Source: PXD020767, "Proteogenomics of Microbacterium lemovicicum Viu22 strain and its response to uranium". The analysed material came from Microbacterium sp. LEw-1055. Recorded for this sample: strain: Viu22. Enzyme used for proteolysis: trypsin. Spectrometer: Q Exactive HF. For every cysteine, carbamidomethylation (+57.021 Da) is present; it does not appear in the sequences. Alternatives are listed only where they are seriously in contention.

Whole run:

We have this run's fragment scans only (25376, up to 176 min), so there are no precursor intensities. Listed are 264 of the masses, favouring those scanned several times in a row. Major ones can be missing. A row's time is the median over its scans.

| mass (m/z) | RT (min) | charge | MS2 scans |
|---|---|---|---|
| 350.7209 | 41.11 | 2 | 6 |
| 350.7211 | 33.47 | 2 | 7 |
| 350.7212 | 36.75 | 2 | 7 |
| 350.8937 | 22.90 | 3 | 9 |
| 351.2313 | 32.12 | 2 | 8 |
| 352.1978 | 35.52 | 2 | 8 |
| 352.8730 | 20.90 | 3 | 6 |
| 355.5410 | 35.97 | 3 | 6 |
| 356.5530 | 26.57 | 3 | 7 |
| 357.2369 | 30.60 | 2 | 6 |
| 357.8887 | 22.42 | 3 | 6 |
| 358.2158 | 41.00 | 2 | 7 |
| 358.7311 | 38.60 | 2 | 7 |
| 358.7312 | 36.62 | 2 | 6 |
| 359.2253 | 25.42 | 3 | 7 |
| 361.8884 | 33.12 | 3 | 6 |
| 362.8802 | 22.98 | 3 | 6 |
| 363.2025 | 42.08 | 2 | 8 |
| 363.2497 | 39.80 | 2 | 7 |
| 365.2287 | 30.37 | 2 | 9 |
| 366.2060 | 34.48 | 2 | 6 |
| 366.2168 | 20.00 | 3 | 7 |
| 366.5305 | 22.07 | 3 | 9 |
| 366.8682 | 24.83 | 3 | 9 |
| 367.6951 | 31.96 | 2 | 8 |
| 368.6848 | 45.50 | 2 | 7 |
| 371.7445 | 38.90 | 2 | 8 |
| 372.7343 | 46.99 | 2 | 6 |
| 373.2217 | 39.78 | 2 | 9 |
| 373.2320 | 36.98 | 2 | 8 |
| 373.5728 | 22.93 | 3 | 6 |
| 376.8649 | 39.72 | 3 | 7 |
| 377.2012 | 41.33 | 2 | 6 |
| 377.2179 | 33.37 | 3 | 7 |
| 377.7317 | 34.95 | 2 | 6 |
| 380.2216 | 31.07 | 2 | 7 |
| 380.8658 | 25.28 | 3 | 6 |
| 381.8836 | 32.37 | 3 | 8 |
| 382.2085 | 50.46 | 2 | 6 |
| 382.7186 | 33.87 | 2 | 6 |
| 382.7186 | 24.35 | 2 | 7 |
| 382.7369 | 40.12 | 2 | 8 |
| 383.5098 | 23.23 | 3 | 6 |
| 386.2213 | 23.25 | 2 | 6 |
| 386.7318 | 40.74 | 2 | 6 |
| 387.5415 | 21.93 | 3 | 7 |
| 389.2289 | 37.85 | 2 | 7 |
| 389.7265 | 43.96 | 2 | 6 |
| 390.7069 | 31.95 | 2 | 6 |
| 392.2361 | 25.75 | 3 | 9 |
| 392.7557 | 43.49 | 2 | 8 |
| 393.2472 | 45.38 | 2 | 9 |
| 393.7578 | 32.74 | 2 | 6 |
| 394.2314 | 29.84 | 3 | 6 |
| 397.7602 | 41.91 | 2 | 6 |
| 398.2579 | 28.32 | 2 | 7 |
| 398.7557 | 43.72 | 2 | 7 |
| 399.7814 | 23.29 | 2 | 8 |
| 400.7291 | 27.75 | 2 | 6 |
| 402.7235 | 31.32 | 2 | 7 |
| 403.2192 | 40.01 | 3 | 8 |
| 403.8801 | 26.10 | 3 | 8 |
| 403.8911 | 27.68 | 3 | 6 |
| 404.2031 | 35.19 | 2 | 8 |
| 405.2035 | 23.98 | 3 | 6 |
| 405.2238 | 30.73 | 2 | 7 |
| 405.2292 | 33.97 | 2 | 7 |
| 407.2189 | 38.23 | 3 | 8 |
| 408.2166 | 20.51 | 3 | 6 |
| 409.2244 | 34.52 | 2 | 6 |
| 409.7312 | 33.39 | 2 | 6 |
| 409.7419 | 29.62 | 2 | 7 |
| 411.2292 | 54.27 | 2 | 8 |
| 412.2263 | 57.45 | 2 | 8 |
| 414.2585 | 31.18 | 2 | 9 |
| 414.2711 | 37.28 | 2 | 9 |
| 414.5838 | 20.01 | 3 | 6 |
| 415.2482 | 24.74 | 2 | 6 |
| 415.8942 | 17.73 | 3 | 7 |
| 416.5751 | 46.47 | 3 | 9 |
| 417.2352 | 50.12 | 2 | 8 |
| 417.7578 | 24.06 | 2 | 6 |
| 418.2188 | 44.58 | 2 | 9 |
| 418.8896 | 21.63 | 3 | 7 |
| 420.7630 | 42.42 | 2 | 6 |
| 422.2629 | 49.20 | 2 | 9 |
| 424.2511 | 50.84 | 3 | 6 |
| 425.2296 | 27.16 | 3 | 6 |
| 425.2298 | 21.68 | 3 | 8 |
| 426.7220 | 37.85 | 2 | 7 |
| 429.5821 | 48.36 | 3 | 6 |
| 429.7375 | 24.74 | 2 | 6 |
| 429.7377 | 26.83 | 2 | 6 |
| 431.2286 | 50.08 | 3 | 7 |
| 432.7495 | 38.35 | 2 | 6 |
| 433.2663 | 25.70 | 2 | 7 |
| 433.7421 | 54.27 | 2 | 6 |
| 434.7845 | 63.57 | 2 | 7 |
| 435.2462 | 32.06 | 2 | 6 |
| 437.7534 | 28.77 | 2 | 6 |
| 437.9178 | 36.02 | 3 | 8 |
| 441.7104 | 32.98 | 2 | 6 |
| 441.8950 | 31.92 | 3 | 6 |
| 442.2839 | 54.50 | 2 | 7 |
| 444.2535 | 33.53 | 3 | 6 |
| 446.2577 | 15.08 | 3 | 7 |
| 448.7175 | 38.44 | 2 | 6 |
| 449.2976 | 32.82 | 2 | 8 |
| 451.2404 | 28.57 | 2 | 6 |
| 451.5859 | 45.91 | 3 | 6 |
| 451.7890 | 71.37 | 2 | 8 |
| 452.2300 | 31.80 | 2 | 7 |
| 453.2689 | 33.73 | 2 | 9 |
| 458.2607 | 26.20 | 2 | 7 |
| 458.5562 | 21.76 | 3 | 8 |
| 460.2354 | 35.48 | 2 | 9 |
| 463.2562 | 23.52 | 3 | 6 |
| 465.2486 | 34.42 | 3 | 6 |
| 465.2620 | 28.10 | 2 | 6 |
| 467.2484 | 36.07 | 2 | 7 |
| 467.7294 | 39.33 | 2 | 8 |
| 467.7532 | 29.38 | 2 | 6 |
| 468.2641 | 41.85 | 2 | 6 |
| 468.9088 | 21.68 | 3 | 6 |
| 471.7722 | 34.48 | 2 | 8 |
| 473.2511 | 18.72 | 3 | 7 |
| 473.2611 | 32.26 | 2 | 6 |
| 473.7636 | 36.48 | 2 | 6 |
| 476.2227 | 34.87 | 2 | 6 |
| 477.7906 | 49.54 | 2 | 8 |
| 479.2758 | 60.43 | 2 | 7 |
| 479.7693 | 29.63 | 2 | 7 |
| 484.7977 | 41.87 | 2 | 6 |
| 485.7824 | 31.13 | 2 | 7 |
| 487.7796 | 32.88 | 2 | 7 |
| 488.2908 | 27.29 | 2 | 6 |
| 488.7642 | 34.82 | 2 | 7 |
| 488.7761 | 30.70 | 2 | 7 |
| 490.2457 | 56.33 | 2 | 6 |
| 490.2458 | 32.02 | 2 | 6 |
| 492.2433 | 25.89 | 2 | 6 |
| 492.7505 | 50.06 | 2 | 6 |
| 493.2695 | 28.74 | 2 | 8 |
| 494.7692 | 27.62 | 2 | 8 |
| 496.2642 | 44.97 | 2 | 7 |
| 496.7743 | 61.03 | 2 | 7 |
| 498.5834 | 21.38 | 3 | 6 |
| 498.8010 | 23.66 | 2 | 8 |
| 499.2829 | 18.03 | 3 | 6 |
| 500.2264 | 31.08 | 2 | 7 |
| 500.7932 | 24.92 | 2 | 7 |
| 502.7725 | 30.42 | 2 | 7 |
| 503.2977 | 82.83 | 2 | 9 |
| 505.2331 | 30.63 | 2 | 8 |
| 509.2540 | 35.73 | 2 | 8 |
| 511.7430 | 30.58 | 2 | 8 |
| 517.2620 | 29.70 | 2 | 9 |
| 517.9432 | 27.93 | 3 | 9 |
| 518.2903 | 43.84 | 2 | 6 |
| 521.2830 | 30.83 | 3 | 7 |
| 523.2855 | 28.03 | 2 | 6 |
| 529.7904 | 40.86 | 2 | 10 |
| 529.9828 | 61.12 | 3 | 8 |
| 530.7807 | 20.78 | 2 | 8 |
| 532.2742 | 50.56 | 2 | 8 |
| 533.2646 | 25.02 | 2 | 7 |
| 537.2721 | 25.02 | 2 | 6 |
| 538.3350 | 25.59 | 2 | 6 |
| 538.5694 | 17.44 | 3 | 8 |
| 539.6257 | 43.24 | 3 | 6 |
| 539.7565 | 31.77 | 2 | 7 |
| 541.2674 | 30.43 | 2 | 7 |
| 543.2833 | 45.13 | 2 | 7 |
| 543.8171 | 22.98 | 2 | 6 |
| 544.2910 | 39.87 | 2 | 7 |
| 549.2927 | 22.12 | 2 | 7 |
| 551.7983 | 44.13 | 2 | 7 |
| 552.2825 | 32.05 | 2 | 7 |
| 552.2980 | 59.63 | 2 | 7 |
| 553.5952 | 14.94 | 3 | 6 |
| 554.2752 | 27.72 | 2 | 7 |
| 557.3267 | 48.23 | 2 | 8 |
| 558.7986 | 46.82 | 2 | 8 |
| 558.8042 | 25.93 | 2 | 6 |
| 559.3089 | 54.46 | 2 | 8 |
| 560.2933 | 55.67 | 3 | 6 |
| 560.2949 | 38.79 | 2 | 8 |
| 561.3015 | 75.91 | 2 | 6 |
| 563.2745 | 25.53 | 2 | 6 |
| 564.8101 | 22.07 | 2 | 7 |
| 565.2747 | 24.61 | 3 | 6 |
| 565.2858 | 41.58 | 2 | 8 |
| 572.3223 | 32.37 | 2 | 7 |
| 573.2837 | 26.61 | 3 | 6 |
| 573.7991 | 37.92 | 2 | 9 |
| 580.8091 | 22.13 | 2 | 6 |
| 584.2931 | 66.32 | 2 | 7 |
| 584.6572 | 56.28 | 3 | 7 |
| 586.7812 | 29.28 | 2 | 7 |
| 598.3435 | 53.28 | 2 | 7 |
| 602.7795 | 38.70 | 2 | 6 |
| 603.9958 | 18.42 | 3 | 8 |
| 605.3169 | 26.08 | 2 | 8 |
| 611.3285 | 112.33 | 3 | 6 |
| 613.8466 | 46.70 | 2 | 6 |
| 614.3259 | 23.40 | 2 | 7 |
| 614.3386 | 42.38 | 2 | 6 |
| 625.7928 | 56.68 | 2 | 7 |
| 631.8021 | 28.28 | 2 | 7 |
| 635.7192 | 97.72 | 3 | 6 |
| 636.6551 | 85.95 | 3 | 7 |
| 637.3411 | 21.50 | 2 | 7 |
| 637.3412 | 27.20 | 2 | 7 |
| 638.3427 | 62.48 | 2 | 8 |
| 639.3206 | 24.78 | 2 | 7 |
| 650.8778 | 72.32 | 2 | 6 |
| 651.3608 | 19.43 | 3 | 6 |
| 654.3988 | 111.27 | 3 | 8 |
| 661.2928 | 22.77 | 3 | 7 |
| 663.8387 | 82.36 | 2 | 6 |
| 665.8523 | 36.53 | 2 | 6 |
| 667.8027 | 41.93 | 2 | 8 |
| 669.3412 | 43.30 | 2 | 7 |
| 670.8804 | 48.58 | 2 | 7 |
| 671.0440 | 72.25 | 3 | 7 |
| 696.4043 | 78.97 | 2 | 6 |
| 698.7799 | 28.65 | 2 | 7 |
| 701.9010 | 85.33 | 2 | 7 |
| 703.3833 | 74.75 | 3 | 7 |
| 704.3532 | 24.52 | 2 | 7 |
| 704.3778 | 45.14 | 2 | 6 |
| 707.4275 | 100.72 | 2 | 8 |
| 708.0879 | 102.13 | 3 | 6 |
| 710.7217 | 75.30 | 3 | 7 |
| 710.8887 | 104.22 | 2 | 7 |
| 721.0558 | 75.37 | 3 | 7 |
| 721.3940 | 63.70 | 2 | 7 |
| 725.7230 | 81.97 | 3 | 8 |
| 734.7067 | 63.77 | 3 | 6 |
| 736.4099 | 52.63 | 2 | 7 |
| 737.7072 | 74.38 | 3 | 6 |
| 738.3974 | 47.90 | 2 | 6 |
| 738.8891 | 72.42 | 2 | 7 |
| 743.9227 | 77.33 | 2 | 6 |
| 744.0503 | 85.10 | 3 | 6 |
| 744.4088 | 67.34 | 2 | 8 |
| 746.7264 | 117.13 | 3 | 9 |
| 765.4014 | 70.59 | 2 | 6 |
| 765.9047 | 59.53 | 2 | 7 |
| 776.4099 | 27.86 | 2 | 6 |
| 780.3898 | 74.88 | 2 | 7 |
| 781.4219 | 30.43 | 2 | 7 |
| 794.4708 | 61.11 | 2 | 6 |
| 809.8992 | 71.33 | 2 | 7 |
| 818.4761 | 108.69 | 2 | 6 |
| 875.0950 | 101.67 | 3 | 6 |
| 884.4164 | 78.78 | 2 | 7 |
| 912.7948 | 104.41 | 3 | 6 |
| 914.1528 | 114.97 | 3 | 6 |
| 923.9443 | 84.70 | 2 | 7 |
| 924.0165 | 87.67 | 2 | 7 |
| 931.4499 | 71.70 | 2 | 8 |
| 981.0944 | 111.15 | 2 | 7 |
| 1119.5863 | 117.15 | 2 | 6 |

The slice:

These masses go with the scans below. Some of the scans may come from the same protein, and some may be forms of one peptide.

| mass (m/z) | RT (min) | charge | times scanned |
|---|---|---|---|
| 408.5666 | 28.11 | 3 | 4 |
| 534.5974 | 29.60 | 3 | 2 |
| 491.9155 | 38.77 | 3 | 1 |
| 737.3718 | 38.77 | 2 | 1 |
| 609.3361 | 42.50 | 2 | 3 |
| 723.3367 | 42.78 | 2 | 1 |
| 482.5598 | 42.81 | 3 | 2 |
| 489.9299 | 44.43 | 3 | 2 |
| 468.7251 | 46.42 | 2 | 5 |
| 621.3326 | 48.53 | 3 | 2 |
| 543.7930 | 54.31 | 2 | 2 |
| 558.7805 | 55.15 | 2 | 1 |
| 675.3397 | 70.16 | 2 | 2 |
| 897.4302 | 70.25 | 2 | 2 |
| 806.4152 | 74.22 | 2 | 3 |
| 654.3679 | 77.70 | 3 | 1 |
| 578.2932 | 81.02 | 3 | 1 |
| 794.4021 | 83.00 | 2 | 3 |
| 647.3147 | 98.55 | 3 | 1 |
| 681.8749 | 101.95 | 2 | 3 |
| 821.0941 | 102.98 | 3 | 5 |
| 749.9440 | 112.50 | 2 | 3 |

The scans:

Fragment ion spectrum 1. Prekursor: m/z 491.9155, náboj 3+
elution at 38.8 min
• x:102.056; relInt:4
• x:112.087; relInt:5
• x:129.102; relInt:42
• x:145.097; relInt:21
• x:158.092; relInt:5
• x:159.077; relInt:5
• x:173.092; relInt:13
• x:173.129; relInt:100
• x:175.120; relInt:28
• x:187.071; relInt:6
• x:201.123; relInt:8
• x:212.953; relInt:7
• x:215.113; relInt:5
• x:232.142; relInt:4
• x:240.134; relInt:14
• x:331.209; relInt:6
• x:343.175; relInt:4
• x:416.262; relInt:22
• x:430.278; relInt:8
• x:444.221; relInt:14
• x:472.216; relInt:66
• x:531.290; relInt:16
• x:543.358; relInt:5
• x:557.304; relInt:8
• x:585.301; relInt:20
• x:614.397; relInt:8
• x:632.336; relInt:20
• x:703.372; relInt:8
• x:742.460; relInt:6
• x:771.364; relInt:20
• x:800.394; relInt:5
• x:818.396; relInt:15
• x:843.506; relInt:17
Sequence: RDAEIADATDQLR, 0.99
Assigned peaks: 175.120 y1; 416.262 y3; 531.290 y4; 632.336 y5; 703.372 y6; 818.396 y7; 343.175 b3; 472.216 b4; 585.301 b5; 771.364 b7; 158.092 y1-NH3; 800.394 y7-H2O; 444.221 a4; 557.304 a5; 145.097 internal-AT-CO; 159.077 internal-DA-CO; 173.092 internal-AT; 187.071 internal-DA; 102.056 imm(E); 112.087 imm(R-NH3)
Probably co-isolated: SLTAEKTQALVVGR (3+), giving 201.123 b2; 232.142 y2; 331.209 y3; 430.278 y4; 543.358 y5; 614.397 y6; 742.460 y7; 843.506 y8

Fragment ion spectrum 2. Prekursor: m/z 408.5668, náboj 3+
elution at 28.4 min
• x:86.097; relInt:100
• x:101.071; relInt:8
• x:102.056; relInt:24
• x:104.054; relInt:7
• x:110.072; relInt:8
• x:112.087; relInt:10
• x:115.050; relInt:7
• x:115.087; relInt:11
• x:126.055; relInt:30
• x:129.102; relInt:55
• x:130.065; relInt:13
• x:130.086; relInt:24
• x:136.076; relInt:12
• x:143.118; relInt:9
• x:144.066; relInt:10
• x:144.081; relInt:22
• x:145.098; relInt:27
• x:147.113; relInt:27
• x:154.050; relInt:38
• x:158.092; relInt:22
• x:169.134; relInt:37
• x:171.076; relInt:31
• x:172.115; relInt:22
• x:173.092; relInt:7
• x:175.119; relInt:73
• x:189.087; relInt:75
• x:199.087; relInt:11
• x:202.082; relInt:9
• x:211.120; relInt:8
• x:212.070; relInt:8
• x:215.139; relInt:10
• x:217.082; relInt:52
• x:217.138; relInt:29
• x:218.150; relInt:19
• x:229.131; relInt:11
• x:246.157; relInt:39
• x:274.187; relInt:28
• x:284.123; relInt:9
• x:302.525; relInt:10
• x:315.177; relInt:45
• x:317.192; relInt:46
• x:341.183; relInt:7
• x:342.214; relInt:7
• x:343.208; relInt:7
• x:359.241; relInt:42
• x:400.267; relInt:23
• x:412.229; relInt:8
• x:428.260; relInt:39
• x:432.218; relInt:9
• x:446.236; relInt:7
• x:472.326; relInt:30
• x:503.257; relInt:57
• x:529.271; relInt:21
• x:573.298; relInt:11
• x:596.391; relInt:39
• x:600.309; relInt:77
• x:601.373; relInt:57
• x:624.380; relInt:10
Sequence: TGRIPVPGEARA, 0.99
Assigned peaks: 246.157 y2; 317.192 y3; 446.236 y4; 503.257 y5; 600.309 y6; 315.177 b3; 158.092 b3(2+); 428.260 b4; 624.380 b6; 229.131 y2-NH3; 400.267 a4; 596.391 a6; 284.123 internal-PGE; 86.097 imm(L/I); 102.056 imm(E); 112.087 imm(R-NH3)

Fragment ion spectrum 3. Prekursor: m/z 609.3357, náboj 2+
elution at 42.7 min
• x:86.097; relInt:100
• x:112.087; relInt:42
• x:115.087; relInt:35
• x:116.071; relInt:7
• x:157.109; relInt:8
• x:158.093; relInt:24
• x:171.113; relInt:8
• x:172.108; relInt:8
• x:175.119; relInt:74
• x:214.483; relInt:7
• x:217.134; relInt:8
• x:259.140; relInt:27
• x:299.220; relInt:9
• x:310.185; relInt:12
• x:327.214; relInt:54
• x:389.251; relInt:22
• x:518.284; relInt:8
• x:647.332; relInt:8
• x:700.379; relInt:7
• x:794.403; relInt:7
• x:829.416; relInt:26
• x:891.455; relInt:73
Sequence: LGRPFEEITR, 0.99
Assigned peaks: 175.119 y1; 389.251 y3; 647.332 y5; 794.403 y6; 891.455 y7; 171.113 b2; 327.214 b3; 700.379 b6; 829.416 b7; 157.109 y1-H2O; 158.093 y1-NH3; 259.140 y2-NH3; 310.185 b3-NH3; 299.220 a3; 86.097 imm(L/I); 112.087 imm(R-NH3)

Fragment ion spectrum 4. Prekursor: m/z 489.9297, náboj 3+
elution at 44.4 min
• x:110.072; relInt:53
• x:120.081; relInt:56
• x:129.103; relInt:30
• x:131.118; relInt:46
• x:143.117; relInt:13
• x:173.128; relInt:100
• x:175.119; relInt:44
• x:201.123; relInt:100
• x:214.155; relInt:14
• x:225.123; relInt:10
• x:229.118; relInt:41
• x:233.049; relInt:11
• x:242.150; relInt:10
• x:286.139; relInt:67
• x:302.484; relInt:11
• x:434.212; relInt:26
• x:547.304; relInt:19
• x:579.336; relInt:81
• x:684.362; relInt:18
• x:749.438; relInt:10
Sequence: LQQLATEHLMGAR, 0.90
Assigned peaks: 175.119 y1; 434.212 y4; 547.304 y5; 684.362 y6; 242.150 b2; 225.123 b2-NH3; 214.155 a2; 110.072 imm(H)

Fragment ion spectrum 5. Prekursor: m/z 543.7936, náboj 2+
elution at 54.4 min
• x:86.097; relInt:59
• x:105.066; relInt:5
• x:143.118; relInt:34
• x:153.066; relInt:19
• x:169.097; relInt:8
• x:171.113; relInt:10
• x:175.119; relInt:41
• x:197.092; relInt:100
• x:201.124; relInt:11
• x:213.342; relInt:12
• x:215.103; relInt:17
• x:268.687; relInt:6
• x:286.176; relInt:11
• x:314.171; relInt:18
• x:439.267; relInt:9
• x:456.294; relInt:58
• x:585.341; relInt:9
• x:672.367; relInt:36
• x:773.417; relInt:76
Sequence: [+42.0106]-TAVTSEPALR, 0.99
Assigned peaks: 175.119 y1; 456.294 y4; 585.341 y5; 672.367 y6; 773.417 y7; 215.103 b2; 314.171 b3; 439.267 y4-NH3; 197.092 b2-H2O; 286.176 a3; 143.118 internal-AV-CO; 169.097 internal-PA; 171.113 internal-AV; 201.124 internal-VT; 86.097 imm(L/I)

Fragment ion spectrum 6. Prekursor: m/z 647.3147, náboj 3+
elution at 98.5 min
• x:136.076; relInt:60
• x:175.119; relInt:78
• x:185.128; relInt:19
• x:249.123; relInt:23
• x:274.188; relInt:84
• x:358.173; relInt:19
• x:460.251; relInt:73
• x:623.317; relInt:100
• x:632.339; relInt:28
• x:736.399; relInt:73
Sequence: EFVEDLAEDGVIYGEVR, 0.90
Assigned peaks: 175.119 y1; 274.188 y2; 460.251 y4; 623.317 y5; 736.399 y6; 358.173 b3-H2O; 249.123 a2; 185.128 internal-LA; 136.076 imm(Y)

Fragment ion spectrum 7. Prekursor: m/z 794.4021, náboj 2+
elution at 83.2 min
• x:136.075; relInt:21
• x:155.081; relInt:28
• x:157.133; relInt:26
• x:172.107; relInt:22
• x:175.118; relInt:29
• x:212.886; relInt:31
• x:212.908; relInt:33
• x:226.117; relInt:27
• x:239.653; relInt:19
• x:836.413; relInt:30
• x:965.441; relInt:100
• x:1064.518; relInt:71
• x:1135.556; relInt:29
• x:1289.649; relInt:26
Sequence: ALGGPGAVEAMWTTAR, 0.90
Assigned peaks: 175.118 y1; 836.413 y7; 965.441 y8; 1064.518 y9; 1135.556 y10; 1289.649 y12; 157.133 a2; 155.081 internal-GP; 226.117 internal-PGA

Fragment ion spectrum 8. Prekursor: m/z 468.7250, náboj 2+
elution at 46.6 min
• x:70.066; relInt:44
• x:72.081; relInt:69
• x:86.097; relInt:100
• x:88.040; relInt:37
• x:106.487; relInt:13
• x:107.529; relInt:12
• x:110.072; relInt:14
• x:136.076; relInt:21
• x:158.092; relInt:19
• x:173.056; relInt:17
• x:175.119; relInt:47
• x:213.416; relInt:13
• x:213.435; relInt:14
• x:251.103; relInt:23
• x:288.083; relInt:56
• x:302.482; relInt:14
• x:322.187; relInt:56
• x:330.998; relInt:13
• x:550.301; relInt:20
Sequence: DGDVVEFR, 0.99
Assigned peaks: 175.119 y1; 322.187 y2; 550.301 y4; 173.056 b2; 288.083 b3; 158.092 y1-NH3; 88.040 a1; 72.081 imm(V)

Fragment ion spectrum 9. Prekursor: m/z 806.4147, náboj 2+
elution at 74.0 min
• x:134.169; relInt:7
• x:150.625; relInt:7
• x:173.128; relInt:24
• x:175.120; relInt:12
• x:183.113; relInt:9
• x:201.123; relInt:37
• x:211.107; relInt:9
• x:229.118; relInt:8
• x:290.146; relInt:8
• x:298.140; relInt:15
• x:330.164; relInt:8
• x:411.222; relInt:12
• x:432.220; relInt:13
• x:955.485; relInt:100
Sequence: EVSIEVPPLTDQER, 0.90
Assigned peaks: 175.120 y1; 432.220 y3; 955.485 y8; 229.118 b2; 211.107 b2-H2O; 298.140 b3-H2O; 411.222 b4-H2O; 201.123 a2; 330.164 internal-SIE

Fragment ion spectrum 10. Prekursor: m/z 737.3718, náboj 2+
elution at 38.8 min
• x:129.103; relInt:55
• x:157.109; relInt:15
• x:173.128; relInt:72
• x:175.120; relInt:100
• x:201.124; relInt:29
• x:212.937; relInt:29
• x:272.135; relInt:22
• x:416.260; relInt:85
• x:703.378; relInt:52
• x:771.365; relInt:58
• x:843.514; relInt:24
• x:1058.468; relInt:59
Same neutral mass as scan 1, at another charge and at about the same time. Shared peaks include that scan's b7, y1, y3 and y6.
Sequence: RDAEIADATDQLR, 0.90
Assigned peaks: 175.120 y1; 416.260 y3; 703.378 y6; 272.135 b2; 771.365 b7; 1058.468 b10; 157.109 y1-H2O

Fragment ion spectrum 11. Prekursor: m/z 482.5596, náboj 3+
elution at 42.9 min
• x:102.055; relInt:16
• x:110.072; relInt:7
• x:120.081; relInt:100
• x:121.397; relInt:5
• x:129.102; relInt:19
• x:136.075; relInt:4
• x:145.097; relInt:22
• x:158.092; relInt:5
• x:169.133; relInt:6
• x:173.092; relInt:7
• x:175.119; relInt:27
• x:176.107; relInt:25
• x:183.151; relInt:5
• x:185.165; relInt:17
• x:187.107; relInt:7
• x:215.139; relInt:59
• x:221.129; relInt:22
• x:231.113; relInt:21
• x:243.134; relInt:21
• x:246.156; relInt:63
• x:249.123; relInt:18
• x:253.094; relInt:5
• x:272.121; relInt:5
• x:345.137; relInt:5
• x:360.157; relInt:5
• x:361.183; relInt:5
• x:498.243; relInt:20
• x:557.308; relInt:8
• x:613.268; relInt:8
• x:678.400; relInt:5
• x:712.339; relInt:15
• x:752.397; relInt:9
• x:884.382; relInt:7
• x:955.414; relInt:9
Sequence: LEFTAGDVDHDAR, 0.99
Assigned peaks: 175.119 y1; 246.156 y2; 361.183 y3; 498.243 y4; 613.268 y5; 712.339 y6; 884.382 y8; 955.414 y9; 243.134 b2; 158.092 y1-NH3; 215.139 a2; 145.097 internal-TA-CO; 173.092 internal-TA; 221.129 internal-FT-CO; 231.113 internal-FT-H2O; 249.123 internal-FT; 253.094 internal-DH; 272.121 internal-GDV; 102.055 imm(E); 110.072 imm(H); 120.081 imm(F)

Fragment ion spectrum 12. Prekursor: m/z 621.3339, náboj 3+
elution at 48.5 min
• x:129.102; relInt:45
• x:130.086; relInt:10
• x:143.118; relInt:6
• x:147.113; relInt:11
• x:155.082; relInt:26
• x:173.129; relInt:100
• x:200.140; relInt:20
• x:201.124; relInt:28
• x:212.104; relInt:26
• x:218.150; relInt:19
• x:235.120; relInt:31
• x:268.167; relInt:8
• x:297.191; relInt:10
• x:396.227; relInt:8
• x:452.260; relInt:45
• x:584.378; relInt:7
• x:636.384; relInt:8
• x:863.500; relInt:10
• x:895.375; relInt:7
Sequence: EQKDETGLPGGIAIPHAK isolated at M+1, 0.90
Assigned peaks: 147.113 y1; 218.150 y2; 452.260 y4; 636.384 y6; 863.500 y9; 129.102 y1-H2O; 130.086 y1-NH3; 200.140 y2-H2O; 201.124 y2-NH3; 212.104 internal-PGG; 268.167 internal-GLP; 396.227 internal-PGGIA

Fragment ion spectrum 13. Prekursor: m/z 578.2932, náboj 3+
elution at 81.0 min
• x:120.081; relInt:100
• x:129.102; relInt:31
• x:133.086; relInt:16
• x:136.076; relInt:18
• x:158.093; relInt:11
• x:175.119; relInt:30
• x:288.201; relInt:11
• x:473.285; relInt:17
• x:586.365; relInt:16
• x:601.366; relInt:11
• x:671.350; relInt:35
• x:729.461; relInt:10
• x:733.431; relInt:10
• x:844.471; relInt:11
Sequence: GASEGEGLGNQFLANIR, 0.90
Assigned peaks: 175.119 y1; 288.201 y2; 473.285 y4; 586.365 y5; 733.431 y6; 158.093 y1-NH3; 844.471 y7-NH3; 120.081 imm(F)

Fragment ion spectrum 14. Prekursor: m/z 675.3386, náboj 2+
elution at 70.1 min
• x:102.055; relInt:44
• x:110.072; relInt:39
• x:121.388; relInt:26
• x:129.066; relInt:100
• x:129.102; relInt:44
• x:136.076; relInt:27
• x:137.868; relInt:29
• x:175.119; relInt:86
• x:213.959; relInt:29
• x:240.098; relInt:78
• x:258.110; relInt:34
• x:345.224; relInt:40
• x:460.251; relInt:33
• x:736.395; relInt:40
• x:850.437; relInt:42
Sequence: EQLENYLDVAR, 0.99
Assigned peaks: 175.119 y1; 345.224 y3; 460.251 y4; 736.395 y6; 850.437 y7; 258.110 b2; 240.098 b2-H2O; 102.055 a1; 136.076 imm(Y)

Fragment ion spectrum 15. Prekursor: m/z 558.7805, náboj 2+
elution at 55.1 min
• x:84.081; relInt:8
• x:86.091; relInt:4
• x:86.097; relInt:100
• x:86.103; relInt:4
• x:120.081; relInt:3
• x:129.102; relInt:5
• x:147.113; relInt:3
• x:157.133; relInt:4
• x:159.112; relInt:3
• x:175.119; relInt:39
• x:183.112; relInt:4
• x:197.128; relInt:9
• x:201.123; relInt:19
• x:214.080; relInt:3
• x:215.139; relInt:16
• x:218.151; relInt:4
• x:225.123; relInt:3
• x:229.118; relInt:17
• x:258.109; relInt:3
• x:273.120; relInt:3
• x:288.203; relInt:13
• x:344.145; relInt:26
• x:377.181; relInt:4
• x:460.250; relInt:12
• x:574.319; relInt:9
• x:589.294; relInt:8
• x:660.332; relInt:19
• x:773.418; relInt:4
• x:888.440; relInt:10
Sequence: LDDLAEGLDR, 0.99
Assigned peaks: 175.119 y1; 460.250 y4; 589.294 y5; 660.332 y6; 773.418 y7; 888.440 y8; 229.118 b2; 344.145 b3; 273.120 y2-NH3; 201.123 a2; 258.109 internal-AEG; 86.097 imm(L/I)

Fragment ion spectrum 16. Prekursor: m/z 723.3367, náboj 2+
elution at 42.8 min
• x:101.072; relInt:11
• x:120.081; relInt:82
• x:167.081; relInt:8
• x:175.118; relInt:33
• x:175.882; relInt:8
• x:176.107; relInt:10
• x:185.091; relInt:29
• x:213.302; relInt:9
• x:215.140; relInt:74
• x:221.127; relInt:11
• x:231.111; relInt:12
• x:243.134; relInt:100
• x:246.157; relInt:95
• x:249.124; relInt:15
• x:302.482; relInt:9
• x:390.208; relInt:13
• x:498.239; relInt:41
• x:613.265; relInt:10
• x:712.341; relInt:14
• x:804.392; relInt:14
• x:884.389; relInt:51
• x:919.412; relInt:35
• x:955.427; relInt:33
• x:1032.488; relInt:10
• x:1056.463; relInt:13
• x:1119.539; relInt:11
The same neutral mass as scan 11, in a different charge state and at about the same time. Recurring here: that scan's b2, y1, y2, y4, y5, y6, y8 and y9.
Sequence: LEFTAGDVDHDAR, 0.99
Assigned peaks: 175.118 y1; 246.157 y2; 498.239 y4; 613.265 y5; 712.341 y6; 884.389 y8; 955.427 y9; 1056.463 y10; 243.134 b2; 390.208 b3; 215.140 a2; 221.127 internal-FT-CO; 231.111 internal-FT-H2O; 249.124 internal-FT; 120.081 imm(F)

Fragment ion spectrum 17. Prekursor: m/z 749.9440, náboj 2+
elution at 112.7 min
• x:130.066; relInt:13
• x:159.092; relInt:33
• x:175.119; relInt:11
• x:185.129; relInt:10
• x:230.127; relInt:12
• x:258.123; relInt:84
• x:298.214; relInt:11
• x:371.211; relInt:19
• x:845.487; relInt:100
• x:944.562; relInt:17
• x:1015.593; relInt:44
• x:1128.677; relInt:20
Sequence: WAILAVPPVLYTR, 0.99
Assigned peaks: 175.119 y1; 845.487 y7; 944.562 y8; 1015.593 y9; 1128.677 y10; 258.123 b2; 371.211 b3; 230.127 a2; 185.129 internal-AI; 298.214 internal-AIL; 159.092 imm(W)

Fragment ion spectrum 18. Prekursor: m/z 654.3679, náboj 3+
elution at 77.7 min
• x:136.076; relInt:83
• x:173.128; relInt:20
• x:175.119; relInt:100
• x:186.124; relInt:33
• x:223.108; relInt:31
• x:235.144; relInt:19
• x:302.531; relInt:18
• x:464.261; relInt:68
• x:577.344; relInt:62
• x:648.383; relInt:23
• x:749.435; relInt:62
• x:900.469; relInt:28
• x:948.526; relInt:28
Sequence: KALITGGDSGIGAATAIAFAR, 0.90
Assigned peaks: 175.119 y1; 464.261 y4; 577.344 y5; 648.383 y6; 749.435 y7; 948.526 y10

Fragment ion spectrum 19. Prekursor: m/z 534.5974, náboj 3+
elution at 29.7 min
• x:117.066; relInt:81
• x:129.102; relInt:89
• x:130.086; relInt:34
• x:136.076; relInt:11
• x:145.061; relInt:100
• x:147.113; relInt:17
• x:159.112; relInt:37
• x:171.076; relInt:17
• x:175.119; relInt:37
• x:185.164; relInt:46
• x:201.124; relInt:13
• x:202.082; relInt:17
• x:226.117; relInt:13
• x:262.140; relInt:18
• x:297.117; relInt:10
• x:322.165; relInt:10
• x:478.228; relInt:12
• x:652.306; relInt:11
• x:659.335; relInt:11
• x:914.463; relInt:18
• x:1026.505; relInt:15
Sequence: SGGSTSVDITHQGIDK, 0.90
Assigned peaks: 147.113 y1; 262.140 y2; 145.061 b2; 202.082 b3; 129.102 y1-H2O; 130.086 y1-NH3; 117.066 a2

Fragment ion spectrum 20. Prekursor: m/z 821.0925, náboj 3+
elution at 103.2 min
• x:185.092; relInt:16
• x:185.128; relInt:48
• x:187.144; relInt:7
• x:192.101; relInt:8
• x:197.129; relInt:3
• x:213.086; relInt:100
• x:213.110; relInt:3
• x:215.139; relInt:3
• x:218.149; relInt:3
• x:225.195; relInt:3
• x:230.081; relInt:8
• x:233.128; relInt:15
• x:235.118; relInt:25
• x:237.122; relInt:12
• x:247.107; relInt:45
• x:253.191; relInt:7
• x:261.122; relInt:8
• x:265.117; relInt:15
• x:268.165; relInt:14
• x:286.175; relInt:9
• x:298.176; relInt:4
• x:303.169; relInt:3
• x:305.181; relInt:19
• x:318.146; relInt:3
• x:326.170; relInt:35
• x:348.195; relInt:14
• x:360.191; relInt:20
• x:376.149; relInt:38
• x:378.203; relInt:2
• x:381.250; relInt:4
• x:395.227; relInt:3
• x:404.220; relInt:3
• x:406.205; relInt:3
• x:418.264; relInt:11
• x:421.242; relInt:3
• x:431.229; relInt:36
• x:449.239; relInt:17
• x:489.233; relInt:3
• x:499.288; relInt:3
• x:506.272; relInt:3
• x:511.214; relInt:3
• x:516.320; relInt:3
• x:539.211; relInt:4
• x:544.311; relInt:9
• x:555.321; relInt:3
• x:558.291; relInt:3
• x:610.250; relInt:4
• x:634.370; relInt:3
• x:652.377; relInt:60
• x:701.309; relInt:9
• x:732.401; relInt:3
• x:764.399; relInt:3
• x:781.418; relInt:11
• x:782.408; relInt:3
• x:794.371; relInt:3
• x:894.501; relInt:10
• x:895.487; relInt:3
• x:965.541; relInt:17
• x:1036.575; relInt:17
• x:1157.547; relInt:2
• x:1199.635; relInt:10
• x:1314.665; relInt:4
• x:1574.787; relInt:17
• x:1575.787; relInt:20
Sequence: AIYTLPDLPYDYAALEPHISAK, 0.99
Assigned peaks: 218.149 y2; 305.181 y3; 418.264 y4; 555.321 y5; 652.377 y6; 781.418 y7; 894.501 y8; 965.541 y9; 1036.575 y10; 1199.635 y11; 1314.665 y12; 1574.787 y14; 185.128 b2; 348.195 b3; 449.239 b4; 634.370 y6-H2O; 764.399 y7-NH3; 431.229 b4-H2O; 544.311 b5-H2O; 421.242 a4; 326.170 internal-LPD; 360.191 internal-IYT-H2O; 376.149 internal-PYD; 378.203 internal-IYT; 489.233 internal-DLPY; 506.272 internal-PHISA; 539.211 internal-PYDY; 610.250 internal-PYDYA; 701.309 internal-PDLPYD; 1575.787 y14 iso1

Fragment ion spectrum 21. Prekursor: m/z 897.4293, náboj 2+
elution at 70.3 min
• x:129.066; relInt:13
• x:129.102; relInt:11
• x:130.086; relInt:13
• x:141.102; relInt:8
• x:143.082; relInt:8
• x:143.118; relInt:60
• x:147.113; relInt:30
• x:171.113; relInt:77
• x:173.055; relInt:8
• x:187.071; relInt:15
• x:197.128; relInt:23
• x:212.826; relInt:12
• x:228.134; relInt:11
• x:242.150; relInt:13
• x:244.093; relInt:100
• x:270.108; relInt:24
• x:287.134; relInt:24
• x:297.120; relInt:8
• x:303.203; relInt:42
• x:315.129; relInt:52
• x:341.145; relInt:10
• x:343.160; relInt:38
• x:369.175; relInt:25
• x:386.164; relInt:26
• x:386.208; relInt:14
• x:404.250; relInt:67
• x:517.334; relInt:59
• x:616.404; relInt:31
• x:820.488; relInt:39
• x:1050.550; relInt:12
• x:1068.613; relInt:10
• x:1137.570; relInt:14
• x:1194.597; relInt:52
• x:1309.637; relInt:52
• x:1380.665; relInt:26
Sequence: VAGDAADGSDDGFVLTGVK, 0.99
Assigned peaks: 147.113 y1; 303.203 y3; 404.250 y4; 517.334 y5; 616.404 y6; 820.488 y8; 1050.550 y10; 1137.570 y11; 1194.597 y12; 1309.637 y13; 1380.665 y14; 171.113 b2; 228.134 b3; 343.160 b4; 129.102 y1-H2O; 130.086 y1-NH3; 143.118 a2; 129.066 internal-AG; 143.082 internal-AA; 173.055 internal-GD; 187.071 internal-DA; 244.093 internal-AGD; 315.129 internal-AGDA

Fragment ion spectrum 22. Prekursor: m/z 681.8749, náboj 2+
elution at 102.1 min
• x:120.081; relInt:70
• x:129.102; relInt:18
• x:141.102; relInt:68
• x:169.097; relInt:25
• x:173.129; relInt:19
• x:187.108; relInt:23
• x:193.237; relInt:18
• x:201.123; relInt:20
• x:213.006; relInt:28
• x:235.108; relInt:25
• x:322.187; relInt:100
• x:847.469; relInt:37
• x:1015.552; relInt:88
Sequence: FSIPAPTVLDFR, 0.90
Assigned peaks: 322.187 y2; 847.469 y7; 1015.552 y9; 235.108 b2; 141.102 internal-PA-CO; 169.097 internal-PA; 173.129 internal-SI-CO; 201.123 internal-SI; 120.081 imm(F)

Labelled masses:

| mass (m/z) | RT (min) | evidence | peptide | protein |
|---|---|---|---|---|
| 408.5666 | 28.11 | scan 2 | TGRIPVPGEARA | - |
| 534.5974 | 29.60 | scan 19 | SGGSTSVDITHQGIDK | - |
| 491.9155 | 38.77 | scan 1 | RDAEIADATDQLR | - |
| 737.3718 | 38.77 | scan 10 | RDAEIADATDQLR | - |
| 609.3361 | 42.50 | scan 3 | LGRPFEEITR | - |
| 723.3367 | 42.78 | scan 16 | LEFTAGDVDHDAR | - |
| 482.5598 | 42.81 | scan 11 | LEFTAGDVDHDAR | - |
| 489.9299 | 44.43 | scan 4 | LQQLATEHLMGAR | - |
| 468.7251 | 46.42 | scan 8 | DGDVVEFR | ychF |
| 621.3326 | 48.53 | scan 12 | EQKDETGLPGGIAIPHAK isolated at M+1 | - |
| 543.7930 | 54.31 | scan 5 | [+42.0106]-TAVTSEPALR | - |
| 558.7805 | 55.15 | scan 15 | LDDLAEGLDR | - |
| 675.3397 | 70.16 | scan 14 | EQLENYLDVAR | - |
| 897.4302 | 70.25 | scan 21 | VAGDAADGSDDGFVLTGVK | - |
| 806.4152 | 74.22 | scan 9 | EVSIEVPPLTDQER | - |
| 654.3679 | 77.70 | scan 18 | KALITGGDSGIGAATAIAFAR | - |
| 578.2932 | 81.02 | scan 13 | GASEGEGLGNQFLANIR | ychF |
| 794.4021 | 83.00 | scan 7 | ALGGPGAVEAMWTTAR | - |
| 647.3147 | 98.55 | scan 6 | EFVEDLAEDGVIYGEVR | - |
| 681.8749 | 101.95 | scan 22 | FSIPAPTVLDFR | - |
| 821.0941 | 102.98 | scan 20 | AIYTLPDLPYDYAALEPHISAK | - |
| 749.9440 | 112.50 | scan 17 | WAILAVPPVLYTR | - |

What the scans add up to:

- Scans 8 and 13: 2 peptides of Ribosome-binding ATPase YchF (ychF, A0A147ETC6, Microbacterium testaceum). These scans cover residues 79-95 and 347-354 of its 357 residues.